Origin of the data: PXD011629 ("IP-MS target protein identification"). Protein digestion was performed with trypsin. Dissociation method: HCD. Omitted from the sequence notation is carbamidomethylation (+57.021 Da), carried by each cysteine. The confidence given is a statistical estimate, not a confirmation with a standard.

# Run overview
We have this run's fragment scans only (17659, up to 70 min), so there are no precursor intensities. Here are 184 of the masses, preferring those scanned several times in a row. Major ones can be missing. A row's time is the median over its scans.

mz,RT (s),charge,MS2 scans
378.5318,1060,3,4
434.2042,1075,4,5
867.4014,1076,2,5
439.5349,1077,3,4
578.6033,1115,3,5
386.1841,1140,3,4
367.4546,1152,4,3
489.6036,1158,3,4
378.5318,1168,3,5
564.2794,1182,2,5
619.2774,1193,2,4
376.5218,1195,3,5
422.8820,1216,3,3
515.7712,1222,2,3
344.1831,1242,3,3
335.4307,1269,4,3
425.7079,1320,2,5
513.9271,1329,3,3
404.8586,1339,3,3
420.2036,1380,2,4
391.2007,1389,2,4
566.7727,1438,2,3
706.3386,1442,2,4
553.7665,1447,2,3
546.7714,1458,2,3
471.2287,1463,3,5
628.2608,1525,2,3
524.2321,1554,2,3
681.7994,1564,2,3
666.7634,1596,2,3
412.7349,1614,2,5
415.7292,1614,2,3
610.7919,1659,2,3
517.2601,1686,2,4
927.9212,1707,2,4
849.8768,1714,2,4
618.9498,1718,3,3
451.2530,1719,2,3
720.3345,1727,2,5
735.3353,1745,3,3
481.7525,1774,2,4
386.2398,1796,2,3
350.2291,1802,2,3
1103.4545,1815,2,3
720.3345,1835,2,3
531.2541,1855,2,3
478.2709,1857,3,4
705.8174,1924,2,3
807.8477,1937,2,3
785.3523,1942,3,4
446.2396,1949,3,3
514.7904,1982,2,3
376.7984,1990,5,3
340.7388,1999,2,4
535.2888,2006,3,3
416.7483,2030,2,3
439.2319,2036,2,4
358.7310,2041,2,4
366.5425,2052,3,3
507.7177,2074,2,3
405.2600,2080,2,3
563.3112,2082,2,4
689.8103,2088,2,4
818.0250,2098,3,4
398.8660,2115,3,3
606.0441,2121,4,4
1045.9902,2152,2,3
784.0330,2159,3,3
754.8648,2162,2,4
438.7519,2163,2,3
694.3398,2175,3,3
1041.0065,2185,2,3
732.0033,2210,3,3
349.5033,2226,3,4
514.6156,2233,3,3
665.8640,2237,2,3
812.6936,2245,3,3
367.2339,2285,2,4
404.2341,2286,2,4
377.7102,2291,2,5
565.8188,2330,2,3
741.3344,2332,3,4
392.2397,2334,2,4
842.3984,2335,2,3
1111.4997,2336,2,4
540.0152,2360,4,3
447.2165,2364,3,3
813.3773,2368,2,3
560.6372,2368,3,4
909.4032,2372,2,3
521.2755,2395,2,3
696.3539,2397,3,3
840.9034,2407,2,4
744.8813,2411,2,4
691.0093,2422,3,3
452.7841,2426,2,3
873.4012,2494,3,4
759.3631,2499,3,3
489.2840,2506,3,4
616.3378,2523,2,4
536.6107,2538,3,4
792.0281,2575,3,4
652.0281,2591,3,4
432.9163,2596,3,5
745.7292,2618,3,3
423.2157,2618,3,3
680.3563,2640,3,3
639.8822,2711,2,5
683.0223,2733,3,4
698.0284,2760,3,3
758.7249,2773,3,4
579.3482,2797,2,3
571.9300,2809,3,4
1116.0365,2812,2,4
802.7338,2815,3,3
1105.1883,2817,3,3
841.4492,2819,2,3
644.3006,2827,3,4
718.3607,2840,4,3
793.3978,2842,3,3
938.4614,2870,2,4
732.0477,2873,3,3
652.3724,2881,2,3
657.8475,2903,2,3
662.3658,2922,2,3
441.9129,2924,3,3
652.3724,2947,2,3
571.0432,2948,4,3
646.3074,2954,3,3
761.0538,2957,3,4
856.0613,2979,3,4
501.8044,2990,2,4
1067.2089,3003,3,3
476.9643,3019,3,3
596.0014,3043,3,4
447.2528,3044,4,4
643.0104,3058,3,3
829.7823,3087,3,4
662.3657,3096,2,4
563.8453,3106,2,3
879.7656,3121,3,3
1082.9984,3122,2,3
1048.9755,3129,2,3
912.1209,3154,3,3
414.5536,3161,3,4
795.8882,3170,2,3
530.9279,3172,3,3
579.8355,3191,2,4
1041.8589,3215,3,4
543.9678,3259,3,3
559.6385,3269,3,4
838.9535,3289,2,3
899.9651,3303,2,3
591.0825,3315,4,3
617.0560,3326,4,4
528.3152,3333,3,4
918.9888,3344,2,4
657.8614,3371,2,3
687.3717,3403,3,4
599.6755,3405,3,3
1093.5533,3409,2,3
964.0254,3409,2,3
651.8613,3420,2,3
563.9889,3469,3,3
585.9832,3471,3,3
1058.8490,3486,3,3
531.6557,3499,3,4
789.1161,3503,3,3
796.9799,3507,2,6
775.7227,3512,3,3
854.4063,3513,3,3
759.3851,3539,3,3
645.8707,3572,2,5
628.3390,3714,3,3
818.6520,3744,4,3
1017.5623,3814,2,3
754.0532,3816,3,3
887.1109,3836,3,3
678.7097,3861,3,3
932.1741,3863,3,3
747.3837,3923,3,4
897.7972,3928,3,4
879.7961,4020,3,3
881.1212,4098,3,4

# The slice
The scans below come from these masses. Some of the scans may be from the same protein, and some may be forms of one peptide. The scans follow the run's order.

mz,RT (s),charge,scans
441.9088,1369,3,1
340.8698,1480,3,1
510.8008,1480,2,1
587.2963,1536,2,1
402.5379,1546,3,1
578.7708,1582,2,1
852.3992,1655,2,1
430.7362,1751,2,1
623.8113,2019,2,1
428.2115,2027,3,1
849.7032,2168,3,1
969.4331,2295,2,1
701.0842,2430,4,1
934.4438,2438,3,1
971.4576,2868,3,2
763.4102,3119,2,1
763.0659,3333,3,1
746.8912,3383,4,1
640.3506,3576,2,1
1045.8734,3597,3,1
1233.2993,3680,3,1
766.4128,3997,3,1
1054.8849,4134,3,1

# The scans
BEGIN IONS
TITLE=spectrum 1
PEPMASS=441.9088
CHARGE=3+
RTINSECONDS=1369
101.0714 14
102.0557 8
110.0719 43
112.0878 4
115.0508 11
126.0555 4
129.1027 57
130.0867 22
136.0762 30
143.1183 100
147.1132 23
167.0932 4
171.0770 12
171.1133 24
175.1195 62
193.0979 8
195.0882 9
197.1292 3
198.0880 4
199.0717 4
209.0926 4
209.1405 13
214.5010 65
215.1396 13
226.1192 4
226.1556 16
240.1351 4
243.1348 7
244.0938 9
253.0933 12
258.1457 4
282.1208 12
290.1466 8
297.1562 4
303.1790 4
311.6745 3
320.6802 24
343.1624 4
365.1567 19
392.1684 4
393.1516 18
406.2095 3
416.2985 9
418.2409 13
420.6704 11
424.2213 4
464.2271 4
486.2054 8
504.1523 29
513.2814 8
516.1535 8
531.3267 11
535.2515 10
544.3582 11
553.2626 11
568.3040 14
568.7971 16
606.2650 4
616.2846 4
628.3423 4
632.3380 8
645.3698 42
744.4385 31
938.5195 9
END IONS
Matched peaks: 175.1195 -> y1 +R, 290.1466 -> y2 +D, 418.2409 -> y3 +K, 531.3267 -> y4 +L, 645.3698 -> y5 +N, 744.4385 -> y6 +V, 938.5195 -> y8 +GH, 513.2814 -> y9++ +S, 171.1133 -> b2 +AV, 628.3423 -> y5-NH3, 568.3040 -> y10-H2O++, 568.7971 -> y10-NH3++, 143.1183 -> a2, 282.1208 -> SGH internal, 101.0714 -> imm(Q), 110.0719 -> imm(H), 112.0878 -> imm(R-NH3)
Leading candidate: AVQSGHVNLKDR - very high, 99%
Source protein: Transcription initiation factor TFIID subunit 7 (TAF7, Q15545, Homo sapiens)

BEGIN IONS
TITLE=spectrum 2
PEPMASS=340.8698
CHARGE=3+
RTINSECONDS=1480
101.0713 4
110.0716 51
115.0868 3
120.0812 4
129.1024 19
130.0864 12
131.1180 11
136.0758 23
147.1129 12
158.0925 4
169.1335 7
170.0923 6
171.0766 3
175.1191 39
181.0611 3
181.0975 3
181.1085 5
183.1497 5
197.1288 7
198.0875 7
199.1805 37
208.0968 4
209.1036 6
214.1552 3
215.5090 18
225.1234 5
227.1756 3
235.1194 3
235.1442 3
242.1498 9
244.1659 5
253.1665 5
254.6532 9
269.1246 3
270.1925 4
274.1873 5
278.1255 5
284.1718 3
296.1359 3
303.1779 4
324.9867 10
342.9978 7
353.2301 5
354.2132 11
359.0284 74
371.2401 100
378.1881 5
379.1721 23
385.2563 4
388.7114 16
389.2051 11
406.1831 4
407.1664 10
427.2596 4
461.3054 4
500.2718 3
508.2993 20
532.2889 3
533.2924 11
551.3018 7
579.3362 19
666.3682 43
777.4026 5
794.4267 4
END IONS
Matched peaks: 175.1191 -> y1 +R, 274.1873 -> y2 +V, 371.2401 -> y3 +P, 508.2993 -> y4 +H, 254.6532 -> y4++, 579.3362 -> y5 +A, 666.3682 -> y6 +S, 794.4267 -> y7 +Q, 303.1779 -> y8+++ +L, 227.1756 -> b2 +LL, 158.0925 -> y1-NH3, 353.2301 -> y3-H2O, 354.2132 -> y3-NH3, 777.4026 -> y7-NH3, 388.7114 -> y7-H2O++, 389.2051 -> y7-NH3++, 199.1805 -> a2, 169.1335 -> PV-CO internal, 181.1085 -> AH-CO internal, 197.1288 -> PV internal, 209.1036 -> AH internal, 214.1552 -> LQ-CO internal, 235.1194 -> HP internal, 242.1498 -> LQ internal, 278.1255 -> SAH-H2O internal, 296.1359 -> SAH internal, 101.0713 -> imm(Q), 110.0716 -> imm(H)
Leading candidate: LLQSAHPVR - very high, 99%
Source protein: Anaphase-promoting complex subunit 1 (ANAPC1, Q9H1A4, Homo sapiens)

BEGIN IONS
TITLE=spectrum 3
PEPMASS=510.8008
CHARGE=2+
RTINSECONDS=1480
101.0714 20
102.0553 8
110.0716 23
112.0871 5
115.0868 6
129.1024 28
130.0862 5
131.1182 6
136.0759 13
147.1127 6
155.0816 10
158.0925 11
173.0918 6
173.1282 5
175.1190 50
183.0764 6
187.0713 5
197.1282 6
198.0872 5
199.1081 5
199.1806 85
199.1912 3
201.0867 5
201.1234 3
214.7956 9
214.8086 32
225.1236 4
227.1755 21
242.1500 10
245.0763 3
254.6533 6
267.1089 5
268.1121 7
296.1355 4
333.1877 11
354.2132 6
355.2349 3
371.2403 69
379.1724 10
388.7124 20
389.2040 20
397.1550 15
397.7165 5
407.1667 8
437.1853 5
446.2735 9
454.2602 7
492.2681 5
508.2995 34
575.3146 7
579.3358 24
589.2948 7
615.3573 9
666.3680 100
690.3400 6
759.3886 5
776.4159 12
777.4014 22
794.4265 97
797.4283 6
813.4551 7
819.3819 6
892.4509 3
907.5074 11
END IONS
Same neutral mass as scan 2, at another charge and at about the same time. Shared peaks include scan 2's b2, y1, y3, y4, y4++, y5, y6 and y7.
Matched peaks: 175.1190 -> y1 +R, 371.2403 -> y3 +PV, 508.2995 -> y4 +H, 254.6533 -> y4++, 579.3358 -> y5 +A, 666.3680 -> y6 +S, 794.4265 -> y7 +Q, 397.7165 -> y7++, 907.5074 -> y8 +L, 454.2602 -> y8++, 227.1755 -> b2 +LL, 355.2349 -> b3 +Q, 158.0925 -> y1-NH3, 354.2132 -> y3-NH3, 776.4159 -> y7-H2O, 777.4014 -> y7-NH3, 388.7124 -> y7-H2O++, 389.2040 -> y7-NH3++, 199.1806 -> a2, 197.1282 -> PV internal, 242.1500 -> LQ internal, 296.1355 -> SAH internal, 101.0714 -> imm(Q), 110.0716 -> imm(H), 112.0871 -> imm(R-NH3)
Leading candidate: LLQSAHPVR - very high, 99%
Source protein: Anaphase-promoting complex subunit 1 (ANAPC1, Q9H1A4, Homo sapiens)

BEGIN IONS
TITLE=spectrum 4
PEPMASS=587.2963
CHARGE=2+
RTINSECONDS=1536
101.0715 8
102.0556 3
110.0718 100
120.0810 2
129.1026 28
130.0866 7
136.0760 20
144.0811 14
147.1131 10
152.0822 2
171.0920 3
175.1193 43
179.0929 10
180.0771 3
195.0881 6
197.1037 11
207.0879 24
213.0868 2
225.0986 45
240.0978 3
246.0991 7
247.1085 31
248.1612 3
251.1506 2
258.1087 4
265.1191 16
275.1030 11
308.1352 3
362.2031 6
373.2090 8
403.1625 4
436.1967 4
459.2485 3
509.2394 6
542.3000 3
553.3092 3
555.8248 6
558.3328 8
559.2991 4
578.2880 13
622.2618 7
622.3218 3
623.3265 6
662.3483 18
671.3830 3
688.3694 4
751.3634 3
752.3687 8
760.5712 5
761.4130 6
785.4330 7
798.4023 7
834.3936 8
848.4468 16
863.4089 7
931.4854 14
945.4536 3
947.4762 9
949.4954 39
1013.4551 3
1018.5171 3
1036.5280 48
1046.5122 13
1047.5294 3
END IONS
Matched peaks: 175.1193 -> y1 +R, 662.3483 -> y6, 761.4130 -> y7 +V, 848.4468 -> y8 +S, 949.4954 -> y9 +T, 1036.5280 -> y10 +S, 225.0986 -> b2 +HS, 931.4854 -> y9-H2O, 1018.5171 -> y10-H2O, 207.0879 -> b2-H2O, 308.1352 -> b3-H2O, 197.1037 -> a2, 578.2880 -> p-H2O++, 102.0556 -> imm(E), 110.0718 -> imm(H)
Leading candidate: HSTSVSSLAER - very high, 99%
Source protein: Anaphase-promoting complex subunit 1 (ANAPC1, Q9H1A4, Homo sapiens)
Probably co-isolated: EYQELM[Oxidation]NTK [z=2] - 147.1131 -> y1, 248.1612 -> y2, 362.2031 -> y3, 509.2394 -> y4, 622.3218 -> y5, 751.3634 -> y6

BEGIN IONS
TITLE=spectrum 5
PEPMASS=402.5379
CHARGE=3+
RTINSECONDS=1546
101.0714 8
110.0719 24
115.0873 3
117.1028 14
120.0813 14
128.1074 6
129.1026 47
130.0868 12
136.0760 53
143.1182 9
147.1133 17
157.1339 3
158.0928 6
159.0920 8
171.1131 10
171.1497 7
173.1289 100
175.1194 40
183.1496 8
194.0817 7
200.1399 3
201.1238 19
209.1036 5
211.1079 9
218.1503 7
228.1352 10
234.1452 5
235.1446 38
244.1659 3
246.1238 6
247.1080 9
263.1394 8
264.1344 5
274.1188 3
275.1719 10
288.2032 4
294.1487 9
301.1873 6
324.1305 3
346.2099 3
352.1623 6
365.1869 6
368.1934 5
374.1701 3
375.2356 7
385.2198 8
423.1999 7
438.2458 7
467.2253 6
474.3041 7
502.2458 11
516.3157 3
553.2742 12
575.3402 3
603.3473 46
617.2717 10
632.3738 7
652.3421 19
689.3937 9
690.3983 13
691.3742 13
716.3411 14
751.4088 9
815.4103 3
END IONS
Matched peaks: 147.1133 -> y1 +K, 294.1487 -> y2 +M[Oxidation], 365.1869 -> y3 +A, 502.2458 -> y4 +H, 617.2717 -> y5 +D, 716.3411 -> y6 +V, 815.4103 -> y7 +V, 228.1352 -> b2 +VQ, 129.1026 -> y1-H2O, 130.0868 -> y1-NH3, 301.1873 -> y3-CH4SO, 438.2458 -> y4-CH4SO, 553.2742 -> y5-CH4SO, 652.3421 -> y6-CH4SO, 751.4088 -> y7-CH4SO, 211.1079 -> b2-NH3, 374.1701 -> b3-NH3, 200.1399 -> a2, 324.1305 -> DHA internal, 352.1623 -> VDH internal, 423.1999 -> VDHA internal, 101.0714 -> imm(Q), 110.0719 -> imm(H), 136.0760 -> imm(Y)
Leading candidate: VQYVVDHAM[Oxidation]K - very high, 99%
Source protein: Anaphase-promoting complex subunit 1 (ANAPC1, Q9H1A4, Homo sapiens)
Probably co-isolated: LGSAVVTR [z=2] - 171.1131 -> b2, 175.1194 -> y1, 375.2356 -> y3, 474.3041 -> y4, 632.3738 -> y6, 689.3937 -> y7

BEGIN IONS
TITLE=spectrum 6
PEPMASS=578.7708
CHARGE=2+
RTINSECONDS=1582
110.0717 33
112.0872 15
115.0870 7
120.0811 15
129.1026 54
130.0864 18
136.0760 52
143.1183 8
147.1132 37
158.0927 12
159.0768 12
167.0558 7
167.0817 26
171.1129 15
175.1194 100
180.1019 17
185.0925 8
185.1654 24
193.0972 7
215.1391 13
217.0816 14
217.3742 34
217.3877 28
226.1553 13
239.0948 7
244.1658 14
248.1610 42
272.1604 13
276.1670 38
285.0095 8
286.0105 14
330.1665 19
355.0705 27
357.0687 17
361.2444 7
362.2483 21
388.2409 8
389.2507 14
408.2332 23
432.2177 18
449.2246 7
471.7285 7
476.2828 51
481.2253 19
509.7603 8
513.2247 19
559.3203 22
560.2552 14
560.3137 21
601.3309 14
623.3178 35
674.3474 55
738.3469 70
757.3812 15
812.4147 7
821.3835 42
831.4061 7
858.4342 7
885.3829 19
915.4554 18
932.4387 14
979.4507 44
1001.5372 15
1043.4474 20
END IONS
Matched peaks: 175.1194 -> y1 +R, 276.1670 -> y2 +T, 389.2507 -> y3 +I, 476.2828 -> y4 +S, 623.3178 -> y5 +M[Oxidation], 738.3469 -> y6 +D, 885.3829 -> y7 +M[Oxidation], 1043.4474 -> y9 +GT, 171.1129 -> b2 +LG, 272.1604 -> b3 +T, 158.0927 -> y1-NH3, 559.3203 -> y5-CH4SO, 674.3474 -> y6-CH4SO, 821.3835 -> y7-CH4SO, 979.4507 -> y9-CH4SO, 513.2247 -> y9-H2O++, 143.1183 -> a2, 244.1658 -> a3, 112.0872 -> imm(R-NH3)
Leading candidate: LGTM[Oxidation]DM[Oxidation]SITR - very high, 99%
Source protein: Anaphase-promoting complex subunit 1 (ANAPC1, Q9H1A4, Homo sapiens)

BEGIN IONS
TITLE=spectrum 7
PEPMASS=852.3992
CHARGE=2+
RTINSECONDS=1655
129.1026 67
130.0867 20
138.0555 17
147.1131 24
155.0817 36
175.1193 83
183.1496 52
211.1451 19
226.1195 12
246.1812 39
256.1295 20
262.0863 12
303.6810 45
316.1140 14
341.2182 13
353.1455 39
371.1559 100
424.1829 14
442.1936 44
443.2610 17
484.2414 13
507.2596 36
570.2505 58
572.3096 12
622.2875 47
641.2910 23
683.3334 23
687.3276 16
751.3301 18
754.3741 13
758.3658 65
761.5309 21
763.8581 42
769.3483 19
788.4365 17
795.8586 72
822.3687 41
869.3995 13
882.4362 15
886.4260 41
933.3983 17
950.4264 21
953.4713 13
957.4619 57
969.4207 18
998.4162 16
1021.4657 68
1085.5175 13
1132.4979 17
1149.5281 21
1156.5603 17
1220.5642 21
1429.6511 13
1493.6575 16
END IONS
Matched peaks: 147.1131 -> y1 +K, 246.1812 -> y2 +V, 507.2596 -> y4 +M[Oxidation]N, 622.2875 -> y5 +D, 751.3301 -> y6 +E, 822.3687 -> y7 +A, 950.4264 -> y8 +Q, 1021.4657 -> y9 +A, 1149.5281 -> y10 +Q, 1220.5642 -> y11 +A, 1493.6575 -> y14 +GTD, 795.8586 -> y15++ +P, 211.1451 -> b2 +IP, 484.2414 -> b5 +GTD, 683.3334 -> b7 +AQ, 754.3741 -> b8 +A, 882.4362 -> b9 +Q, 953.4713 -> b10 +A, 129.1026 -> y1-H2O, 130.0867 -> y1-NH3, 443.2610 -> y4-CH4SO, 687.3276 -> y6-CH4SO, 758.3658 -> y7-CH4SO, 886.4260 -> y8-CH4SO, 933.3983 -> y8-NH3, 957.4619 -> y9-CH4SO, 1085.5175 -> y10-CH4SO, 1132.4979 -> y10-NH3, 1156.5603 -> y11-CH4SO, 1429.6511 -> y14-CH4SO, 763.8581 -> y15-CH4SO++, 183.1496 -> a2, 256.1295 -> PGT internal, 316.1140 -> AED internal, 371.1559 -> PGTD internal, 442.1936 -> PGTDA internal, 570.2505 -> PGTDAQ internal
Leading candidate: IPGTDAQAQAEDM[Oxidation]NVK - very high, 99%
Source protein: Mitotic deacetylase-associated SANT domain protein (MIDEAS, Q6PJG2, Homo sapiens)

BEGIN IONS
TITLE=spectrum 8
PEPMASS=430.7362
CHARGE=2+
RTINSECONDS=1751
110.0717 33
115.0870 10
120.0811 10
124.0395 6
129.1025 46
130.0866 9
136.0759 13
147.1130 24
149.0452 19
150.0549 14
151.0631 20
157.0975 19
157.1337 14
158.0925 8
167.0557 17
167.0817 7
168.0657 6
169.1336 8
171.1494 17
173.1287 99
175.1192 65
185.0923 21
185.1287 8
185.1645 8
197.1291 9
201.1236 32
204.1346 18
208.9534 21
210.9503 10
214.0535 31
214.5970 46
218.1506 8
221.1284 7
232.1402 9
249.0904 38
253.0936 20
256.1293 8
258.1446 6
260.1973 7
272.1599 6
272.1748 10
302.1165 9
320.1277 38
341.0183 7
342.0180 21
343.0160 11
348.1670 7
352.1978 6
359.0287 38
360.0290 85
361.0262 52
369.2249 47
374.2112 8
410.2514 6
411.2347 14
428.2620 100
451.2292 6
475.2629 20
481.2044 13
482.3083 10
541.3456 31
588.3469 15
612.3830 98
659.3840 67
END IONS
Matched peaks: 175.1192 -> y1 +R, 232.1402 -> y2 +G, 428.2620 -> y4 +PV, 541.3456 -> y5 +L, 612.3830 -> y6 +A, 249.0904 -> b2 +TM[Oxidation], 320.1277 -> b3 +A, 158.0925 -> y1-NH3, 410.2514 -> y4-H2O, 411.2347 -> y4-NH3, 185.0923 -> b2-CH4SO, 256.1293 -> b3-CH4SO, 302.1165 -> b3-H2O
Leading candidate: TM[Oxidation]ALPVGR - very high, 99%
Source protein: Anaphase-promoting complex subunit 1 (ANAPC1, Q9H1A4, Homo sapiens)

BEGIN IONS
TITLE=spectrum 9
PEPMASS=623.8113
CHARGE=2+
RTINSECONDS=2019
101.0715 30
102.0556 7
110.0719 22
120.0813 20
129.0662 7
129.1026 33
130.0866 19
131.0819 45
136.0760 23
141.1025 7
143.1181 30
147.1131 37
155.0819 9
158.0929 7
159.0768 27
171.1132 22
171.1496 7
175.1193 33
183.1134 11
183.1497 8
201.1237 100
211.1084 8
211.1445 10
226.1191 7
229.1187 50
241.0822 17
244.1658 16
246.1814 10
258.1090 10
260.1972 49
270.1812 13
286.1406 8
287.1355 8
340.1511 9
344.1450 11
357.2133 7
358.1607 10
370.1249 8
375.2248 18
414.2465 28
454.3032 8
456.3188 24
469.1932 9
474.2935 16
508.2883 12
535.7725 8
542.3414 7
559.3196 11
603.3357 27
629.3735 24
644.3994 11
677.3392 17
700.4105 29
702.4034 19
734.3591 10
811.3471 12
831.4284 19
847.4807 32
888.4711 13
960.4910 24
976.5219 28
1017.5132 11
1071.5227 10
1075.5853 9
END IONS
Matched peaks: 147.1131 -> y1 +K, 260.1972 -> y2 +I, 375.2248 -> y3 +D, 474.2935 -> y4 +V, 603.3357 -> y5 +E, 702.4034 -> y6 +V, 960.4910 -> y8 +EE, 159.0768 -> b2 +SA, 287.1355 -> b3 +Q, 129.1026 -> y1-H2O, 130.0866 -> y1-NH3, 357.2133 -> y3-H2O, 1071.5227 -> y9-NH3, 535.7725 -> y9-H2O++, 131.0819 -> a2, 340.1511 -> EEV-H2O internal, 344.1450 -> EVD internal, 358.1607 -> EEV internal, 101.0715 -> imm(Q), 102.0556 -> imm(E)
Leading candidate: SAQEEVEVDIK - very high, 99%
Source protein: Mitotic deacetylase-associated SANT domain protein (MIDEAS, Q6PJG2, Homo sapiens)
Probably co-isolated: GIVEFASKPAAR [z=2] - 171.1132 -> b2, 175.1193 -> y1, 270.1812 -> b3, 414.2465 -> y4, 542.3414 -> y5, 629.3735 -> y6, 700.4105 -> y7, 847.4807 -> y8, 976.5219 -> y9, 1075.5853 -> y10

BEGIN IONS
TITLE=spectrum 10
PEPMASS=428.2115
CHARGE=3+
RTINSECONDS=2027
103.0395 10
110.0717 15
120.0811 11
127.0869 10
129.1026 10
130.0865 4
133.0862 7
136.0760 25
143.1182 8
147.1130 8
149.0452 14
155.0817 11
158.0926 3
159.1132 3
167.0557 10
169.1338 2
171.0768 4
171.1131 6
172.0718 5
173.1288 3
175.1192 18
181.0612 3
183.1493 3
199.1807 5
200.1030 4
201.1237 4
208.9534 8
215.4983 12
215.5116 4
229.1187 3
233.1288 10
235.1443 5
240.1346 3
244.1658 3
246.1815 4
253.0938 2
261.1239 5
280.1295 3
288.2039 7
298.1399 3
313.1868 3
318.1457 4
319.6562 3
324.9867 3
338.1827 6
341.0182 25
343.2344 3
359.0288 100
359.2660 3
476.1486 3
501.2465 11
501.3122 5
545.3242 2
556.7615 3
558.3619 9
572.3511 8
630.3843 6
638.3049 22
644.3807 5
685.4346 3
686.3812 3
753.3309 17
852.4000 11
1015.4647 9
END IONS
Matched peaks: 175.1192 -> y1 +R, 338.1827 -> y2 +Y, 501.2465 -> y3 +Y, 638.3049 -> y4 +H, 319.6562 -> y4++, 753.3309 -> y5 +D, 852.4000 -> y6 +V, 1015.4647 -> y7 +Y, 556.7615 -> y8++ +P, 171.1131 -> b2 +LG, 158.0926 -> y1-NH3, 143.1182 -> a2, 318.1457 -> GPY internal, 110.0717 -> imm(H), 136.0760 -> imm(Y)
Leading candidate: LGPYVDHYYR - very high, 99%
Source protein: Anaphase-promoting complex subunit 1 (ANAPC1, Q9H1A4, Homo sapiens)

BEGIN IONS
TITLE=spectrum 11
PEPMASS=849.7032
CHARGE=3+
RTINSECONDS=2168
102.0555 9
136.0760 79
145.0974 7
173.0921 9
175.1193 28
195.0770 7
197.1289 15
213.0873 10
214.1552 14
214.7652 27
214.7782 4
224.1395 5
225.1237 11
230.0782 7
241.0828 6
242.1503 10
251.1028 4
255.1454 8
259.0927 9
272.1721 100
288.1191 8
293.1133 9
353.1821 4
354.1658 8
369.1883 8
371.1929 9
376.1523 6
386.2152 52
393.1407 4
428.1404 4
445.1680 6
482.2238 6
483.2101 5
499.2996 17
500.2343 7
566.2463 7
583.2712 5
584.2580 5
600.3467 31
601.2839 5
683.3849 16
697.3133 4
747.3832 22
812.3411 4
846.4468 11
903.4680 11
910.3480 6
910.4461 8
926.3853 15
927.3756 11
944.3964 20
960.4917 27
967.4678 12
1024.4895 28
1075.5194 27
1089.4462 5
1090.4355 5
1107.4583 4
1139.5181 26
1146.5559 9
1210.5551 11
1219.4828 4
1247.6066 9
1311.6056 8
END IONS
Matched peaks: 175.1193 -> y1 +R, 272.1721 -> y2 +P, 386.2152 -> y3 +N, 499.2996 -> y4 +L, 600.3467 -> y5 +T, 747.3832 -> y6 +M[Oxidation], 910.4461 -> y7 +Y, 967.4678 -> y8 +G, 1024.4895 -> y9 +G, 1139.5181 -> y10 +D, 1210.5551 -> y11 +A, 1311.6056 -> y12 +T, 242.1503 -> b2 +QL, 371.1929 -> b3 +E, 500.2343 -> b4 +E, 601.2839 -> b5 +T, 944.3964 -> b8 +NND, 1107.4583 -> b9 +Y, 255.1454 -> y2-NH3, 369.1883 -> y3-NH3, 683.3849 -> y6-CH4SO, 846.4468 -> y7-CH4SO, 903.4680 -> y8-CH4SO, 960.4917 -> y9-CH4SO, 1075.5194 -> y10-CH4SO, 1146.5559 -> y11-CH4SO, 1247.6066 -> y12-CH4SO, 224.1395 -> b2-H2O, 225.1237 -> b2-NH3, 353.1821 -> b3-H2O, 354.1658 -> b3-NH3, 482.2238 -> b4-H2O, 483.2101 -> b4-NH3, 583.2712 -> b5-H2O, 584.2580 -> b5-NH3, 697.3133 -> b6-H2O, 812.3411 -> b7-NH3, 926.3853 -> b8-H2O, 927.3756 -> b8-NH3, 1089.4462 -> b9-H2O, 1090.4355 -> b9-NH3, 1219.4828 -> b10-NH3, 214.1552 -> a2, 145.0974 -> TA-CO internal, 173.0921 -> TA internal, 230.0782 -> ND internal, 241.0828 -> EE-H2O internal, 259.0927 -> EE internal, 288.1191 -> TAD internal, 293.1133 -> YE internal, 393.1407 -> NDY internal, 445.1680 -> TNND internal, 102.0555 -> imm(E), 136.0760 -> imm(Y)
Leading candidate: QLEETNNDYETADGGYM[Oxidation]TLNPR - very high, 99%
Source protein: Low affinity immunoglobulin gamma Fc region receptor II-a (FCGR2A, P12318, Homo sapiens)

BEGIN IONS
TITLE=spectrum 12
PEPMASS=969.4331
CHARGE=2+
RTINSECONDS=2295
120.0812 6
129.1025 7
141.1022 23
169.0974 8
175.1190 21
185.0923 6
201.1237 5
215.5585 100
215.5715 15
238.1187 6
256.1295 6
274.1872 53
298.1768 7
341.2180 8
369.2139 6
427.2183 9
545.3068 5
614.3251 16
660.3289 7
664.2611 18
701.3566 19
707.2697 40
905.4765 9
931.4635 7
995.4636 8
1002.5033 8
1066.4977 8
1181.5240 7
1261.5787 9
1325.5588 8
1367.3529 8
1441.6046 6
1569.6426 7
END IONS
Matched peaks: 175.1190 -> y1 +R, 274.1872 -> y2 +V, 614.3251 -> y5 +PQD, 701.3566 -> y6 +S, 995.4636 -> y8 +FM[Oxidation], 1066.4977 -> y9 +A, 1181.5240 -> y10 +D, 1569.6426 -> y14, 169.0974 -> b2 +AP, 256.1295 -> b3 +S, 369.2139 -> b4 +L, 931.4635 -> y8-CH4SO, 1002.5033 -> y9-CH4SO, 1261.5787 -> y12-CH4SO, 238.1187 -> b3-H2O, 141.1022 -> a2, 341.2180 -> a4, 185.0923 -> PS internal, 201.1237 -> SL internal, 298.1768 -> PSL internal, 427.2183 -> PSLE internal, 120.0812 -> imm(F)
Leading candidate: APSLEDGSDAFM[Oxidation]SPQDVR - very high, 99%
Source protein: Large neutral amino acids transporter small subunit 3 (SLC43A1, O75387, Homo sapiens)

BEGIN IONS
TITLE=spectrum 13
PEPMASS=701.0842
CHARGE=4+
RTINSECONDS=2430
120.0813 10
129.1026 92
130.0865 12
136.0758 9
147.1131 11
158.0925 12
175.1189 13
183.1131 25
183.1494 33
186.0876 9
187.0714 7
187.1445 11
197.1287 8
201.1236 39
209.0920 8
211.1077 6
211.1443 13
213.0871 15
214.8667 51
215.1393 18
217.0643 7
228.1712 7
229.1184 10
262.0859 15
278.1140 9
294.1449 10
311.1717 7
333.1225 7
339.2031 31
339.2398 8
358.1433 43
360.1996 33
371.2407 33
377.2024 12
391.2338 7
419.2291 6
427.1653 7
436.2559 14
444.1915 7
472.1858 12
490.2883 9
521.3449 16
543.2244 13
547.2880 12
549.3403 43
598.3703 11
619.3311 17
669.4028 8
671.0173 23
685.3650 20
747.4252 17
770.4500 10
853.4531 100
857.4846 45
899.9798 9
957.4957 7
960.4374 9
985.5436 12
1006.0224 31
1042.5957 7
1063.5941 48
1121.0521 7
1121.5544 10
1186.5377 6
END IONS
Matched peaks: 147.1131 -> y1 +K, 377.2024 -> y3 +TE, 490.2883 -> y4 +I, 619.3311 -> y5 +E, 747.4252 -> y6 +K, 899.9798 -> y15++, 957.4957 -> y16++ +D, 1006.0224 -> y17++ +P, 671.0173 -> y17+++, 1121.0521 -> y19++ +DD, 229.1184 -> b2 +EV, 129.1026 -> y1-H2O, 130.0865 -> y1-NH3, 211.1077 -> b2-H2O, 358.1433 -> b3-H2O, 472.1858 -> b4-H2O, 543.2244 -> b5-H2O, 201.1236 -> a2, 333.1225 -> M[Oxidation]NA internal, 1121.5544 -> y19++ isotope
Leading candidate: EVM[Oxidation]NADDPDLQRPDEEAIKEITEK - high, 90%
Source protein: SNW domain-containing protein 1 (SNW1, Q13573, Homo sapiens)

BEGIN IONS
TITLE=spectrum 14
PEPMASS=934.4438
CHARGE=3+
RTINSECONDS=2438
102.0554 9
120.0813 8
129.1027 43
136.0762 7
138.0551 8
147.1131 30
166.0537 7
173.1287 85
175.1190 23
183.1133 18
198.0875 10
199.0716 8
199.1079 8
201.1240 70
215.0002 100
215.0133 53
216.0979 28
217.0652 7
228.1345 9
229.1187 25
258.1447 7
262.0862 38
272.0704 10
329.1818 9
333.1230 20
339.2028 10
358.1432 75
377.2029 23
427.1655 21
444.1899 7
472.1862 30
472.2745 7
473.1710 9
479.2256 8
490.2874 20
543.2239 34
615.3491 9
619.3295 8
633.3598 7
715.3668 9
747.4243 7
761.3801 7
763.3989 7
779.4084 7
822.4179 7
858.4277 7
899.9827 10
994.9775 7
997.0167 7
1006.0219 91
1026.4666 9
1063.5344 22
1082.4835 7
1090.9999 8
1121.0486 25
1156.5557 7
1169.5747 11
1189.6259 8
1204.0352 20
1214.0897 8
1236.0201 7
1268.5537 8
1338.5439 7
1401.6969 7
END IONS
The same neutral mass as scan 13, at another charge and at about the same time. Shared peaks include that scan's y1, y3, y4, y5, y6, y15++, y17++ and y19++.
Matched peaks: 147.1131 -> y1 +K, 377.2029 -> y3 +TE, 490.2874 -> y4 +I, 619.3295 -> y5 +E, 747.4243 -> y6 +K, 1189.6259 -> y10, 779.4084 -> y13++ +RPD, 899.9827 -> y15++ +LQ, 1006.0219 -> y17++ +PD, 1063.5344 -> y18++ +D, 1121.0486 -> y19++ +D, 1156.5557 -> y20++ +A, 229.1187 -> b2 +EV, 129.1027 -> y1-H2O, 258.1447 -> y2-H2O, 472.2745 -> y4-H2O, 997.0167 -> y17-H2O++, 358.1432 -> b3-H2O, 472.1862 -> b4-H2O, 473.1710 -> b4-NH3, 543.2239 -> b5-H2O, 102.0554 -> a1, 201.1240 -> a2, 262.0862 -> M[Oxidation]N internal, 333.1230 -> M[Oxidation]NA internal
Leading candidate: EVM[Oxidation]NADDPDLQRPDEEAIKEITEK - very high, 99%
Source protein: SNW domain-containing protein 1 (SNW1, Q13573, Homo sapiens)

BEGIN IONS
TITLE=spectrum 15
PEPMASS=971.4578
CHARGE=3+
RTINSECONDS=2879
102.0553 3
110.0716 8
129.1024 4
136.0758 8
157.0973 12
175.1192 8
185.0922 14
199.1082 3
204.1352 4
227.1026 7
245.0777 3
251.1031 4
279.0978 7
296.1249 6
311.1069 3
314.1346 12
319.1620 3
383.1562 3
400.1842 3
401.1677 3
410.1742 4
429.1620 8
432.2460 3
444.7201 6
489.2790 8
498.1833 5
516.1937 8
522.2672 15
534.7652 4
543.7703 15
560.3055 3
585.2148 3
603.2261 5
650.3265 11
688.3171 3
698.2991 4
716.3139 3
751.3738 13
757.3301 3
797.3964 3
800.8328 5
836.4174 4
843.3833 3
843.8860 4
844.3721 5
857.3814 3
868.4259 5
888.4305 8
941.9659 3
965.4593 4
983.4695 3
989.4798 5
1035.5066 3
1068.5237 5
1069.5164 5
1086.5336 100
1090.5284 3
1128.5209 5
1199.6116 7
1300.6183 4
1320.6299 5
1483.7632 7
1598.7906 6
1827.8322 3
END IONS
Matched peaks: 175.1192 -> y1 +R, 522.2672 -> y4 +PSY, 650.3265 -> y5 +Q, 751.3738 -> y6 +T, 888.4305 -> y7 +H, 444.7201 -> y7++, 989.4798 -> y8 +T, 1086.5336 -> y9 +P, 543.7703 -> y9++, 1199.6116 -> y10 +I, 1483.7632 -> y13 +GNL, 1598.7906 -> y14 +N[Deamidated], 868.4259 -> y15++ +H, 941.9659 -> y16++ +F, 185.0922 -> b2 +SP, 314.1346 -> b3 +E, 401.1677 -> b4 +S, 516.1937 -> b5 +D, 603.2261 -> b6 +S, 716.3139 -> b7 +I, 844.3721 -> b8 +Q, 800.8328 -> b14++, 857.3814 -> b15++ +L, 1068.5237 -> y9-H2O, 1069.5164 -> y9-NH3, 534.7652 -> y9-H2O++, 1090.5284 -> y18-NH3++, 296.1249 -> b3-H2O, 383.1562 -> b4-H2O, 498.1833 -> b5-H2O, 585.2148 -> b6-H2O, 698.2991 -> b7-H2O, 157.0973 -> a2, 688.3171 -> a7, 965.4593 -> p-H2O+++, 199.1082 -> PT internal, 227.1026 -> PE internal, 251.1031 -> SY internal, 400.1842 -> N[Deamidated]GNL internal, 429.1620 -> PESD internal, 102.0553 -> imm(E), 110.0716 -> imm(H), 136.0758 -> imm(Y)
Leading candidate: SPESDSIQWFHN[Deamidated]GNLIPTHTQPSYR - very high, 98%
Source protein: Low affinity immunoglobulin gamma Fc region receptor II-a (FCGR2A, P12318, Homo sapiens) (or a close relative)

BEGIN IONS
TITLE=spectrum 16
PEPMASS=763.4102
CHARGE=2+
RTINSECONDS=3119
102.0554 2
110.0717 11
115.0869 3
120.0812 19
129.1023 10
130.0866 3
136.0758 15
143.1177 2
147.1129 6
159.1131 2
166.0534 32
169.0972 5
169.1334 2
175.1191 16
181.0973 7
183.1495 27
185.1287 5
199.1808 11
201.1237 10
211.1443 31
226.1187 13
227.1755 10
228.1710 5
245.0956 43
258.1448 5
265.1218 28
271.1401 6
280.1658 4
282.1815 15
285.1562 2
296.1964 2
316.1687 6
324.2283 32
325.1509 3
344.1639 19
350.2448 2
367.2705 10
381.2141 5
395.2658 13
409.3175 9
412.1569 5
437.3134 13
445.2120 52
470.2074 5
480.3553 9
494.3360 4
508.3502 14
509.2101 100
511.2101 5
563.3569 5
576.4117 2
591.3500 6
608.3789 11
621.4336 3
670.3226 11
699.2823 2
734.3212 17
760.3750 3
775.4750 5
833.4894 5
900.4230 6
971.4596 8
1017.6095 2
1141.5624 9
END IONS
Matched peaks: 166.0534 -> y1 +M[Oxidation], 265.1218 -> y2 +V, 412.1569 -> y3 +M[Oxidation], 509.2101 -> y4 +P, 734.3212 -> y6 +PQ, 185.1287 -> b2 +LA, 282.1815 -> b3 +P, 395.2658 -> b4 +L, 508.3502 -> b5 +L, 621.4336 -> b6 +L, 1017.6095 -> b10, 102.0554 -> y1-CH4SO, 201.1237 -> y2-CH4SO, 445.2120 -> y4-CH4SO, 670.3226 -> y6-CH4SO, 775.4750 -> b8-NH3, 367.2705 -> a4, 480.3553 -> a5, 285.1562 -> LGN internal, 324.2283 -> PLL internal, 344.1639 -> PM[Oxidation]V internal, 437.3134 -> PLLL internal, 470.2074 -> PQPM[Oxidation] internal, 494.3360 -> PLLLG internal, 608.3789 -> PLLLGN internal
Leading candidate: LAPLLLGNPQPM[Oxidation]VM[Oxidation] - very high, 99%
Source protein: Anaphase-promoting complex subunit 1 (ANAPC1, Q9H1A4, Homo sapiens)
Probably co-isolated: VGNLGLATSFFNER [z=2] - 175.1191 -> y1, 271.1401 -> b3, 900.4230 -> y7, 971.4596 -> y8, 1141.5624 -> y10

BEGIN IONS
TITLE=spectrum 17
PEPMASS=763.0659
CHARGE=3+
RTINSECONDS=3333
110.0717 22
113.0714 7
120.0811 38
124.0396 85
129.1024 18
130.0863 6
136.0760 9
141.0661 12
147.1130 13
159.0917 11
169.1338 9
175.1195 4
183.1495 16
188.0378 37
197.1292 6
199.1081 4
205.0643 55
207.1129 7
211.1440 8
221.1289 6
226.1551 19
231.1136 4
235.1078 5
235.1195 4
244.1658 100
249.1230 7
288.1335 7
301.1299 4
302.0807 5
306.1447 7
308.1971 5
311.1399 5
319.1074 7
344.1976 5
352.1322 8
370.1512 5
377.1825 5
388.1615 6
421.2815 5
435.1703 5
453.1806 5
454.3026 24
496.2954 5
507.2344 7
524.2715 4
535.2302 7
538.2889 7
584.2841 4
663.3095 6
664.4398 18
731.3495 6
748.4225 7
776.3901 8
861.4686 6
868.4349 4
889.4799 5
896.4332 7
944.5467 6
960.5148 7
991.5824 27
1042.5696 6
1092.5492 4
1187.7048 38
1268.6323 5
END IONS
Matched peaks: 147.1130 -> y1 +K, 244.1658 -> y2 +P, 454.3026 -> y4 +PI, 664.4398 -> y6 +PL, 991.5824 -> y9 +PTE, 496.2954 -> y9++, 1187.7048 -> y11 +PV, 861.4686 -> y15++, 205.0643 -> b2 +GM[Oxidation], 352.1322 -> b3 +F, 453.1806 -> b4 +T, 129.1024 -> y1-H2O, 130.0863 -> y1-NH3, 226.1551 -> y2-H2O, 141.0661 -> b2-CH4SO, 288.1335 -> b3-CH4SO, 435.1703 -> b4-H2O, 169.1338 -> PV-CO internal, 183.1495 -> PL-CO internal, 197.1292 -> PV internal, 199.1081 -> PT internal, 207.1129 -> FS-CO internal, 211.1440 -> PL internal, 221.1289 -> FT-CO internal, 231.1136 -> FT-H2O internal, 235.1078 -> FS internal, 235.1195 -> HP internal, 249.1230 -> FT internal, 301.1299 -> YH internal, 308.1971 -> PLP internal, 370.1512 -> SYH-H2O internal, 388.1615 -> SYH internal, 421.2815 -> PLPI internal, 524.2715 -> PVPTE internal, 535.2302 -> FSYH internal, 538.2889 -> PTEPL internal, 110.0717 -> imm(H), 120.0811 -> imm(F), 136.0760 -> imm(Y)
Leading candidate: GM[Oxidation]FTLFSYHPVPTEPLPIPK - very high, 99%
Source protein: Anaphase-promoting complex subunit 1 (ANAPC1, Q9H1A4, Homo sapiens)

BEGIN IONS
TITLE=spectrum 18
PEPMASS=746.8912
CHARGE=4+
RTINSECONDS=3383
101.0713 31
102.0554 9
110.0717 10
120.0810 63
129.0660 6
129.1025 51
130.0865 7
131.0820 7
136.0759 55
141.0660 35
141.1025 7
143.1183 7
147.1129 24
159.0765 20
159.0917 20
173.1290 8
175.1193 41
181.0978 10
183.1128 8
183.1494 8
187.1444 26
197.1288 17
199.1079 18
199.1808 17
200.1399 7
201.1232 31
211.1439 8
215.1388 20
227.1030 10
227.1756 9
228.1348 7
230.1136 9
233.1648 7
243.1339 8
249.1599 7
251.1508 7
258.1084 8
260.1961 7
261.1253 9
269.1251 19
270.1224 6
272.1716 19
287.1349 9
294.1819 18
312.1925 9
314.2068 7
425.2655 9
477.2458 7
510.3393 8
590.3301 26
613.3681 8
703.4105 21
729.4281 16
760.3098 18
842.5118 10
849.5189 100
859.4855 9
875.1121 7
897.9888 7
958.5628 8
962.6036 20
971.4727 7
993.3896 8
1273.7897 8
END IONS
Matched peaks: 147.1129 -> y1 +K, 260.1961 -> y2 +L, 187.1444 -> y3++ +L, 510.3393 -> y4 +H, 849.5189 -> y7 +PEL, 425.2655 -> y7++, 962.6036 -> y8 +L, 1273.7897 -> y11 +PTL, 159.0765 -> b2 +GT, 287.1349 -> b3 +Q, 129.1025 -> y1-H2O, 130.0865 -> y1-NH3, 141.0660 -> b2-H2O, 269.1251 -> b3-H2O, 131.0820 -> a2, 294.1819 -> PTL-H2O internal, 312.1925 -> PTL internal, 477.2458 -> PELH internal, 590.3301 -> PELHL internal, 703.4105 -> PELHLL internal, 101.0713 -> imm(Q), 102.0554 -> imm(E), 110.0717 -> imm(H), 136.0759 -> imm(Y), 159.0917 -> imm(W)
Leading candidate: GTQWYEQTKEELM[Oxidation]APTLLPELHLLK - high, 90%
Source protein: Anaphase-promoting complex subunit 1 (ANAPC1, Q9H1A4, Homo sapiens)

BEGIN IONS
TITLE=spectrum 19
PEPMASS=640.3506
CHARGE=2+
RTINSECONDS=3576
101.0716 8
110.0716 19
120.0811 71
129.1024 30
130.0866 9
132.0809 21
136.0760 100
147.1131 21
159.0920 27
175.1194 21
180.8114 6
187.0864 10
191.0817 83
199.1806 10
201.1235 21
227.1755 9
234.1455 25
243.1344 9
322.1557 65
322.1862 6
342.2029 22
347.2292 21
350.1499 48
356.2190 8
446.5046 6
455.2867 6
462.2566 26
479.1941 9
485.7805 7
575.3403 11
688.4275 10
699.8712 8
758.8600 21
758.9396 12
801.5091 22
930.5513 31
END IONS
Matched peaks: 147.1131 -> y1 +K, 234.1455 -> y2 +S, 347.2292 -> y3 +L, 462.2566 -> y4 +D, 575.3403 -> y5 +I, 688.4275 -> y6 +L, 801.5091 -> y7 +L, 930.5513 -> y8 +E, 350.1499 -> b2 +YW, 479.1941 -> b3 +E, 129.1024 -> y1-H2O, 130.0866 -> y1-NH3, 322.1557 -> a2, 199.1806 -> LL-CO internal, 201.1235 -> LS internal, 227.1755 -> LL internal, 243.1344 -> EL internal, 342.2029 -> LID internal, 356.2190 -> ELL internal, 455.2867 -> LLID internal, 136.0760 -> imm(Y), 159.0920 -> imm(W)
Leading candidate: YWELLIDLSK - very high, 99%
Source protein: Anaphase-promoting complex subunit 1 (ANAPC1, Q9H1A4, Homo sapiens)

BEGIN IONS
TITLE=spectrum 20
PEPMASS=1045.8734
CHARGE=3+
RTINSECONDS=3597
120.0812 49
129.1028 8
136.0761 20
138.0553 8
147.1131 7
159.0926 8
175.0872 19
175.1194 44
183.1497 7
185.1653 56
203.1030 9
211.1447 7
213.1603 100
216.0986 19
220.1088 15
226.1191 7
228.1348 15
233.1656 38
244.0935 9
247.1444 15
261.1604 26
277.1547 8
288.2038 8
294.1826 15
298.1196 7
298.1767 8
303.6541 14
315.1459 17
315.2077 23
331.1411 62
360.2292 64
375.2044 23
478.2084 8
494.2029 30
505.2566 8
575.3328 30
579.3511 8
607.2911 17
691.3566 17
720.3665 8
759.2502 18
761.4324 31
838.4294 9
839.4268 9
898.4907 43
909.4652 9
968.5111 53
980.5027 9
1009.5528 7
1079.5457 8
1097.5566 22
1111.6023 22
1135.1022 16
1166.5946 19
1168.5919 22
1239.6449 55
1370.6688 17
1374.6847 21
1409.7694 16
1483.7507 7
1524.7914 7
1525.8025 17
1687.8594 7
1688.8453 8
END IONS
Matched peaks: 175.1194 -> y1 +R, 288.2038 -> y2 +L, 575.3328 -> y4 +WT, 761.4324 -> y6 +SV, 898.4907 -> y7 +H, 1111.6023 -> y9 +NV, 1409.7694 -> y12 +AVQ, 1524.7914 -> y13 +D, 1687.8594 -> y14 +Y, 1166.5946 -> y20++, 213.1603 -> b2 +IV, 360.2292 -> b3 +F, 185.1653 -> a2, 216.0986 -> NT internal, 228.1348 -> LN internal, 233.1656 -> FL-CO internal, 247.1444 -> VF internal, 261.1604 -> FL internal, 298.1767 -> PSI internal, 375.2044 -> FLN internal, 120.0812 -> imm(F), 136.0761 -> imm(Y), 159.0926 -> imm(W), 1525.8025 -> y13 isotope
Leading candidate: IVFLNTDPSIVM[Oxidation]TYDAVQNVHSVWTLR isolated at M+1 - very high, 98%
Source protein: Anaphase-promoting complex subunit 1 (ANAPC1, Q9H1A4, Homo sapiens)

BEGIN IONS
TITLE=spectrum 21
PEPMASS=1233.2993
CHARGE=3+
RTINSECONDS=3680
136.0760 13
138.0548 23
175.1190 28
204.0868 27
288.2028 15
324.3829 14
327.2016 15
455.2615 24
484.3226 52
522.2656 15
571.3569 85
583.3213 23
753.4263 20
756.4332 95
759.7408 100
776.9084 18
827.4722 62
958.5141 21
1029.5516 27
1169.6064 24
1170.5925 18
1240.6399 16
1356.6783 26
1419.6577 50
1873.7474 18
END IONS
Matched peaks: none
Leading candidate: unidentified

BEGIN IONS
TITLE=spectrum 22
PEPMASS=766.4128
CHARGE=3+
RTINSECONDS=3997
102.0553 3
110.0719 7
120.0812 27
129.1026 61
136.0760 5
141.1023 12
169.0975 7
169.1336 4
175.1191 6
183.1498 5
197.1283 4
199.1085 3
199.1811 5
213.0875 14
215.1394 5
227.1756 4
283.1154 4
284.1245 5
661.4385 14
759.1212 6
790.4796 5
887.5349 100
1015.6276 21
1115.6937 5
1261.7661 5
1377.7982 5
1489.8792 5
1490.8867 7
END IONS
Matched peaks: 175.1191 -> y1 +R, 661.4385 -> y5, 790.4796 -> y6 +E, 887.5349 -> y7 +P, 1015.6276 -> y8 +K, 1261.7661 -> y10 +FV, 1489.8792 -> y12 +LD, 169.0975 -> b2 +AP, 284.1245 -> b3 +D, 141.1023 -> a2, 199.1811 -> LL-CO internal, 213.0875 -> PD internal, 227.1756 -> LL internal, 102.0553 -> imm(E), 120.0812 -> imm(F), 136.0760 -> imm(Y), 1490.8867 -> y12 isotope
Leading candidate: APDTM[Oxidation]YLLDFVKPEFLLLR - very high, 99%
Source protein: Anaphase-promoting complex subunit 1 (ANAPC1, Q9H1A4, Homo sapiens)

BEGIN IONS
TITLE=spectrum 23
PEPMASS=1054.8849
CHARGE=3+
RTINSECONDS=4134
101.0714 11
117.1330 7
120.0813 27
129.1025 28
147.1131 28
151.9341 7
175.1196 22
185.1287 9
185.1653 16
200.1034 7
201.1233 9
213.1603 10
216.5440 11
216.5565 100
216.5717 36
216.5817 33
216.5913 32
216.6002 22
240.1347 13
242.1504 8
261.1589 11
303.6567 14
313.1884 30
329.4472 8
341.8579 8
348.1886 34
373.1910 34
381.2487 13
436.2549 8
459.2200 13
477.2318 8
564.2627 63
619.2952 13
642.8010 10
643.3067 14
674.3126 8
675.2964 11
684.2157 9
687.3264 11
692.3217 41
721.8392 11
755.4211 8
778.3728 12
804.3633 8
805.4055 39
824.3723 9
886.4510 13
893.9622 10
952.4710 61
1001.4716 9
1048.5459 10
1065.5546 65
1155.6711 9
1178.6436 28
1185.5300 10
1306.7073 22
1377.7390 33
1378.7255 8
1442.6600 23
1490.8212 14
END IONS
Matched peaks: 147.1131 -> y1 +K, 261.1589 -> y2 +N, 348.1886 -> y3 +S, 477.2318 -> y4 +E, 564.2627 -> y5 +S, 692.3217 -> y6 +Q, 805.4055 -> y7 +L, 952.4710 -> y8 +F, 1065.5546 -> y9 +L, 1178.6436 -> y10 +L, 1306.7073 -> y11 +Q, 1377.7390 -> y12 +A, 1490.8212 -> y13 +I, 213.1603 -> b2 +IV, 373.1910 -> b3 +C, 619.2952 -> b5 +VM[Oxidation], 886.4510 -> b8 +GPI, 1001.4716 -> b9 +D, 129.1025 -> y1-H2O, 459.2200 -> y4-H2O, 674.3126 -> y6-H2O, 675.2964 -> y6-NH3, 1185.5300 -> b11-H2O, 1442.6600 -> b14-H2O, 185.1653 -> a2, 185.1287 -> IA internal, 200.1034 -> AQ internal, 201.1233 -> SL internal, 242.1504 -> QL internal, 313.1884 -> IAQ internal, 101.0714 -> imm(Q), 120.0813 -> imm(F)
Leading candidate: IVCVM[Oxidation]GPIDDSVASLVIAQLLFLQSESNK - very high, 99%
Source protein: ATP-dependent Clp protease proteolytic subunit, mitochondrial (CLPP, Q16740, Homo sapiens)

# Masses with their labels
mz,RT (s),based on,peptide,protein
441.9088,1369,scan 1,AVQSGHVNLKDR,TAF7
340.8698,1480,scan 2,LLQSAHPVR,ANAPC1
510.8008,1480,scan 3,LLQSAHPVR,ANAPC1
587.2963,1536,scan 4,HSTSVSSLAER,ANAPC1
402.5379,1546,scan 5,VQYVVDHAM[Oxidation]K,ANAPC1
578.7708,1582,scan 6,LGTM[Oxidation]DM[Oxidation]SITR,ANAPC1
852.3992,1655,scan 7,IPGTDAQAQAEDM[Oxidation]NVK,MIDEAS
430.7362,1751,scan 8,TM[Oxidation]ALPVGR,ANAPC1
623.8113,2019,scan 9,SAQEEVEVDIK,MIDEAS
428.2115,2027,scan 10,LGPYVDHYYR,ANAPC1
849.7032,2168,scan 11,QLEETNNDYETADGGYM[Oxidation]TLNPR,FCGR2A
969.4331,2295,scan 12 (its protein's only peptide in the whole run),APSLEDGSDAFM[Oxidation]SPQDVR,SLC43A1 (rests on one peptide)
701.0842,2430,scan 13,EVM[Oxidation]NADDPDLQRPDEEAIKEITEK,SNW1
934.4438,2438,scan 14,EVM[Oxidation]NADDPDLQRPDEEAIKEITEK,SNW1
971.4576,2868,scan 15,SPESDSIQWFHN[Deamidated]GNLIPTHTQPSYR,FCGR2A (or a close relative)
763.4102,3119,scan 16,LAPLLLGNPQPM[Oxidation]VM[Oxidation],ANAPC1
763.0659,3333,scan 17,GM[Oxidation]FTLFSYHPVPTEPLPIPK,ANAPC1
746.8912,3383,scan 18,GTQWYEQTKEELM[Oxidation]APTLLPELHLLK,ANAPC1
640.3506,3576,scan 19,YWELLIDLSK,ANAPC1
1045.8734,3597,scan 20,IVFLNTDPSIVM[Oxidation]TYDAVQNVHSVWTLR isolated at M+1,ANAPC1
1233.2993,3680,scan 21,no label,-
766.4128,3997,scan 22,APDTM[Oxidation]YLLDFVKPEFLLLR,ANAPC1
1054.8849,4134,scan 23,IVCVM[Oxidation]GPIDDSVASLVIAQLLFLQSESNK,CLPP

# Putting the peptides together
- Scans 2, 3, 4, 5, 6, 8, 10, 16, 17, 18, 19, 20 and 22: 12 peptides of Anaphase-promoting complex subunit 1 (ANAPC1, Q9H1A4, Homo sapiens). These scans cover residues 236-272, 799-808, 919-929, 1040-1048, 1077-1104, 1217-1226, 1389-1407, 1640-1664, 1673-1682 and 1931-1944 of its 1944 residues.
- Scans 7 and 9: 2 peptides of Mitotic deacetylase-associated SANT domain protein (MIDEAS, Q6PJG2, Homo sapiens). These scans cover residues 575-590 and 898-908 of its 1045 residues.
- Scans 11 and 15: 2 peptides of Low affinity immunoglobulin gamma Fc region receptor II-a (FCGR2A, P12318, Homo sapiens). These scans cover residues 67-91 and 273-294 of its 317 residues. 1 of the peptides could also come from a close relative.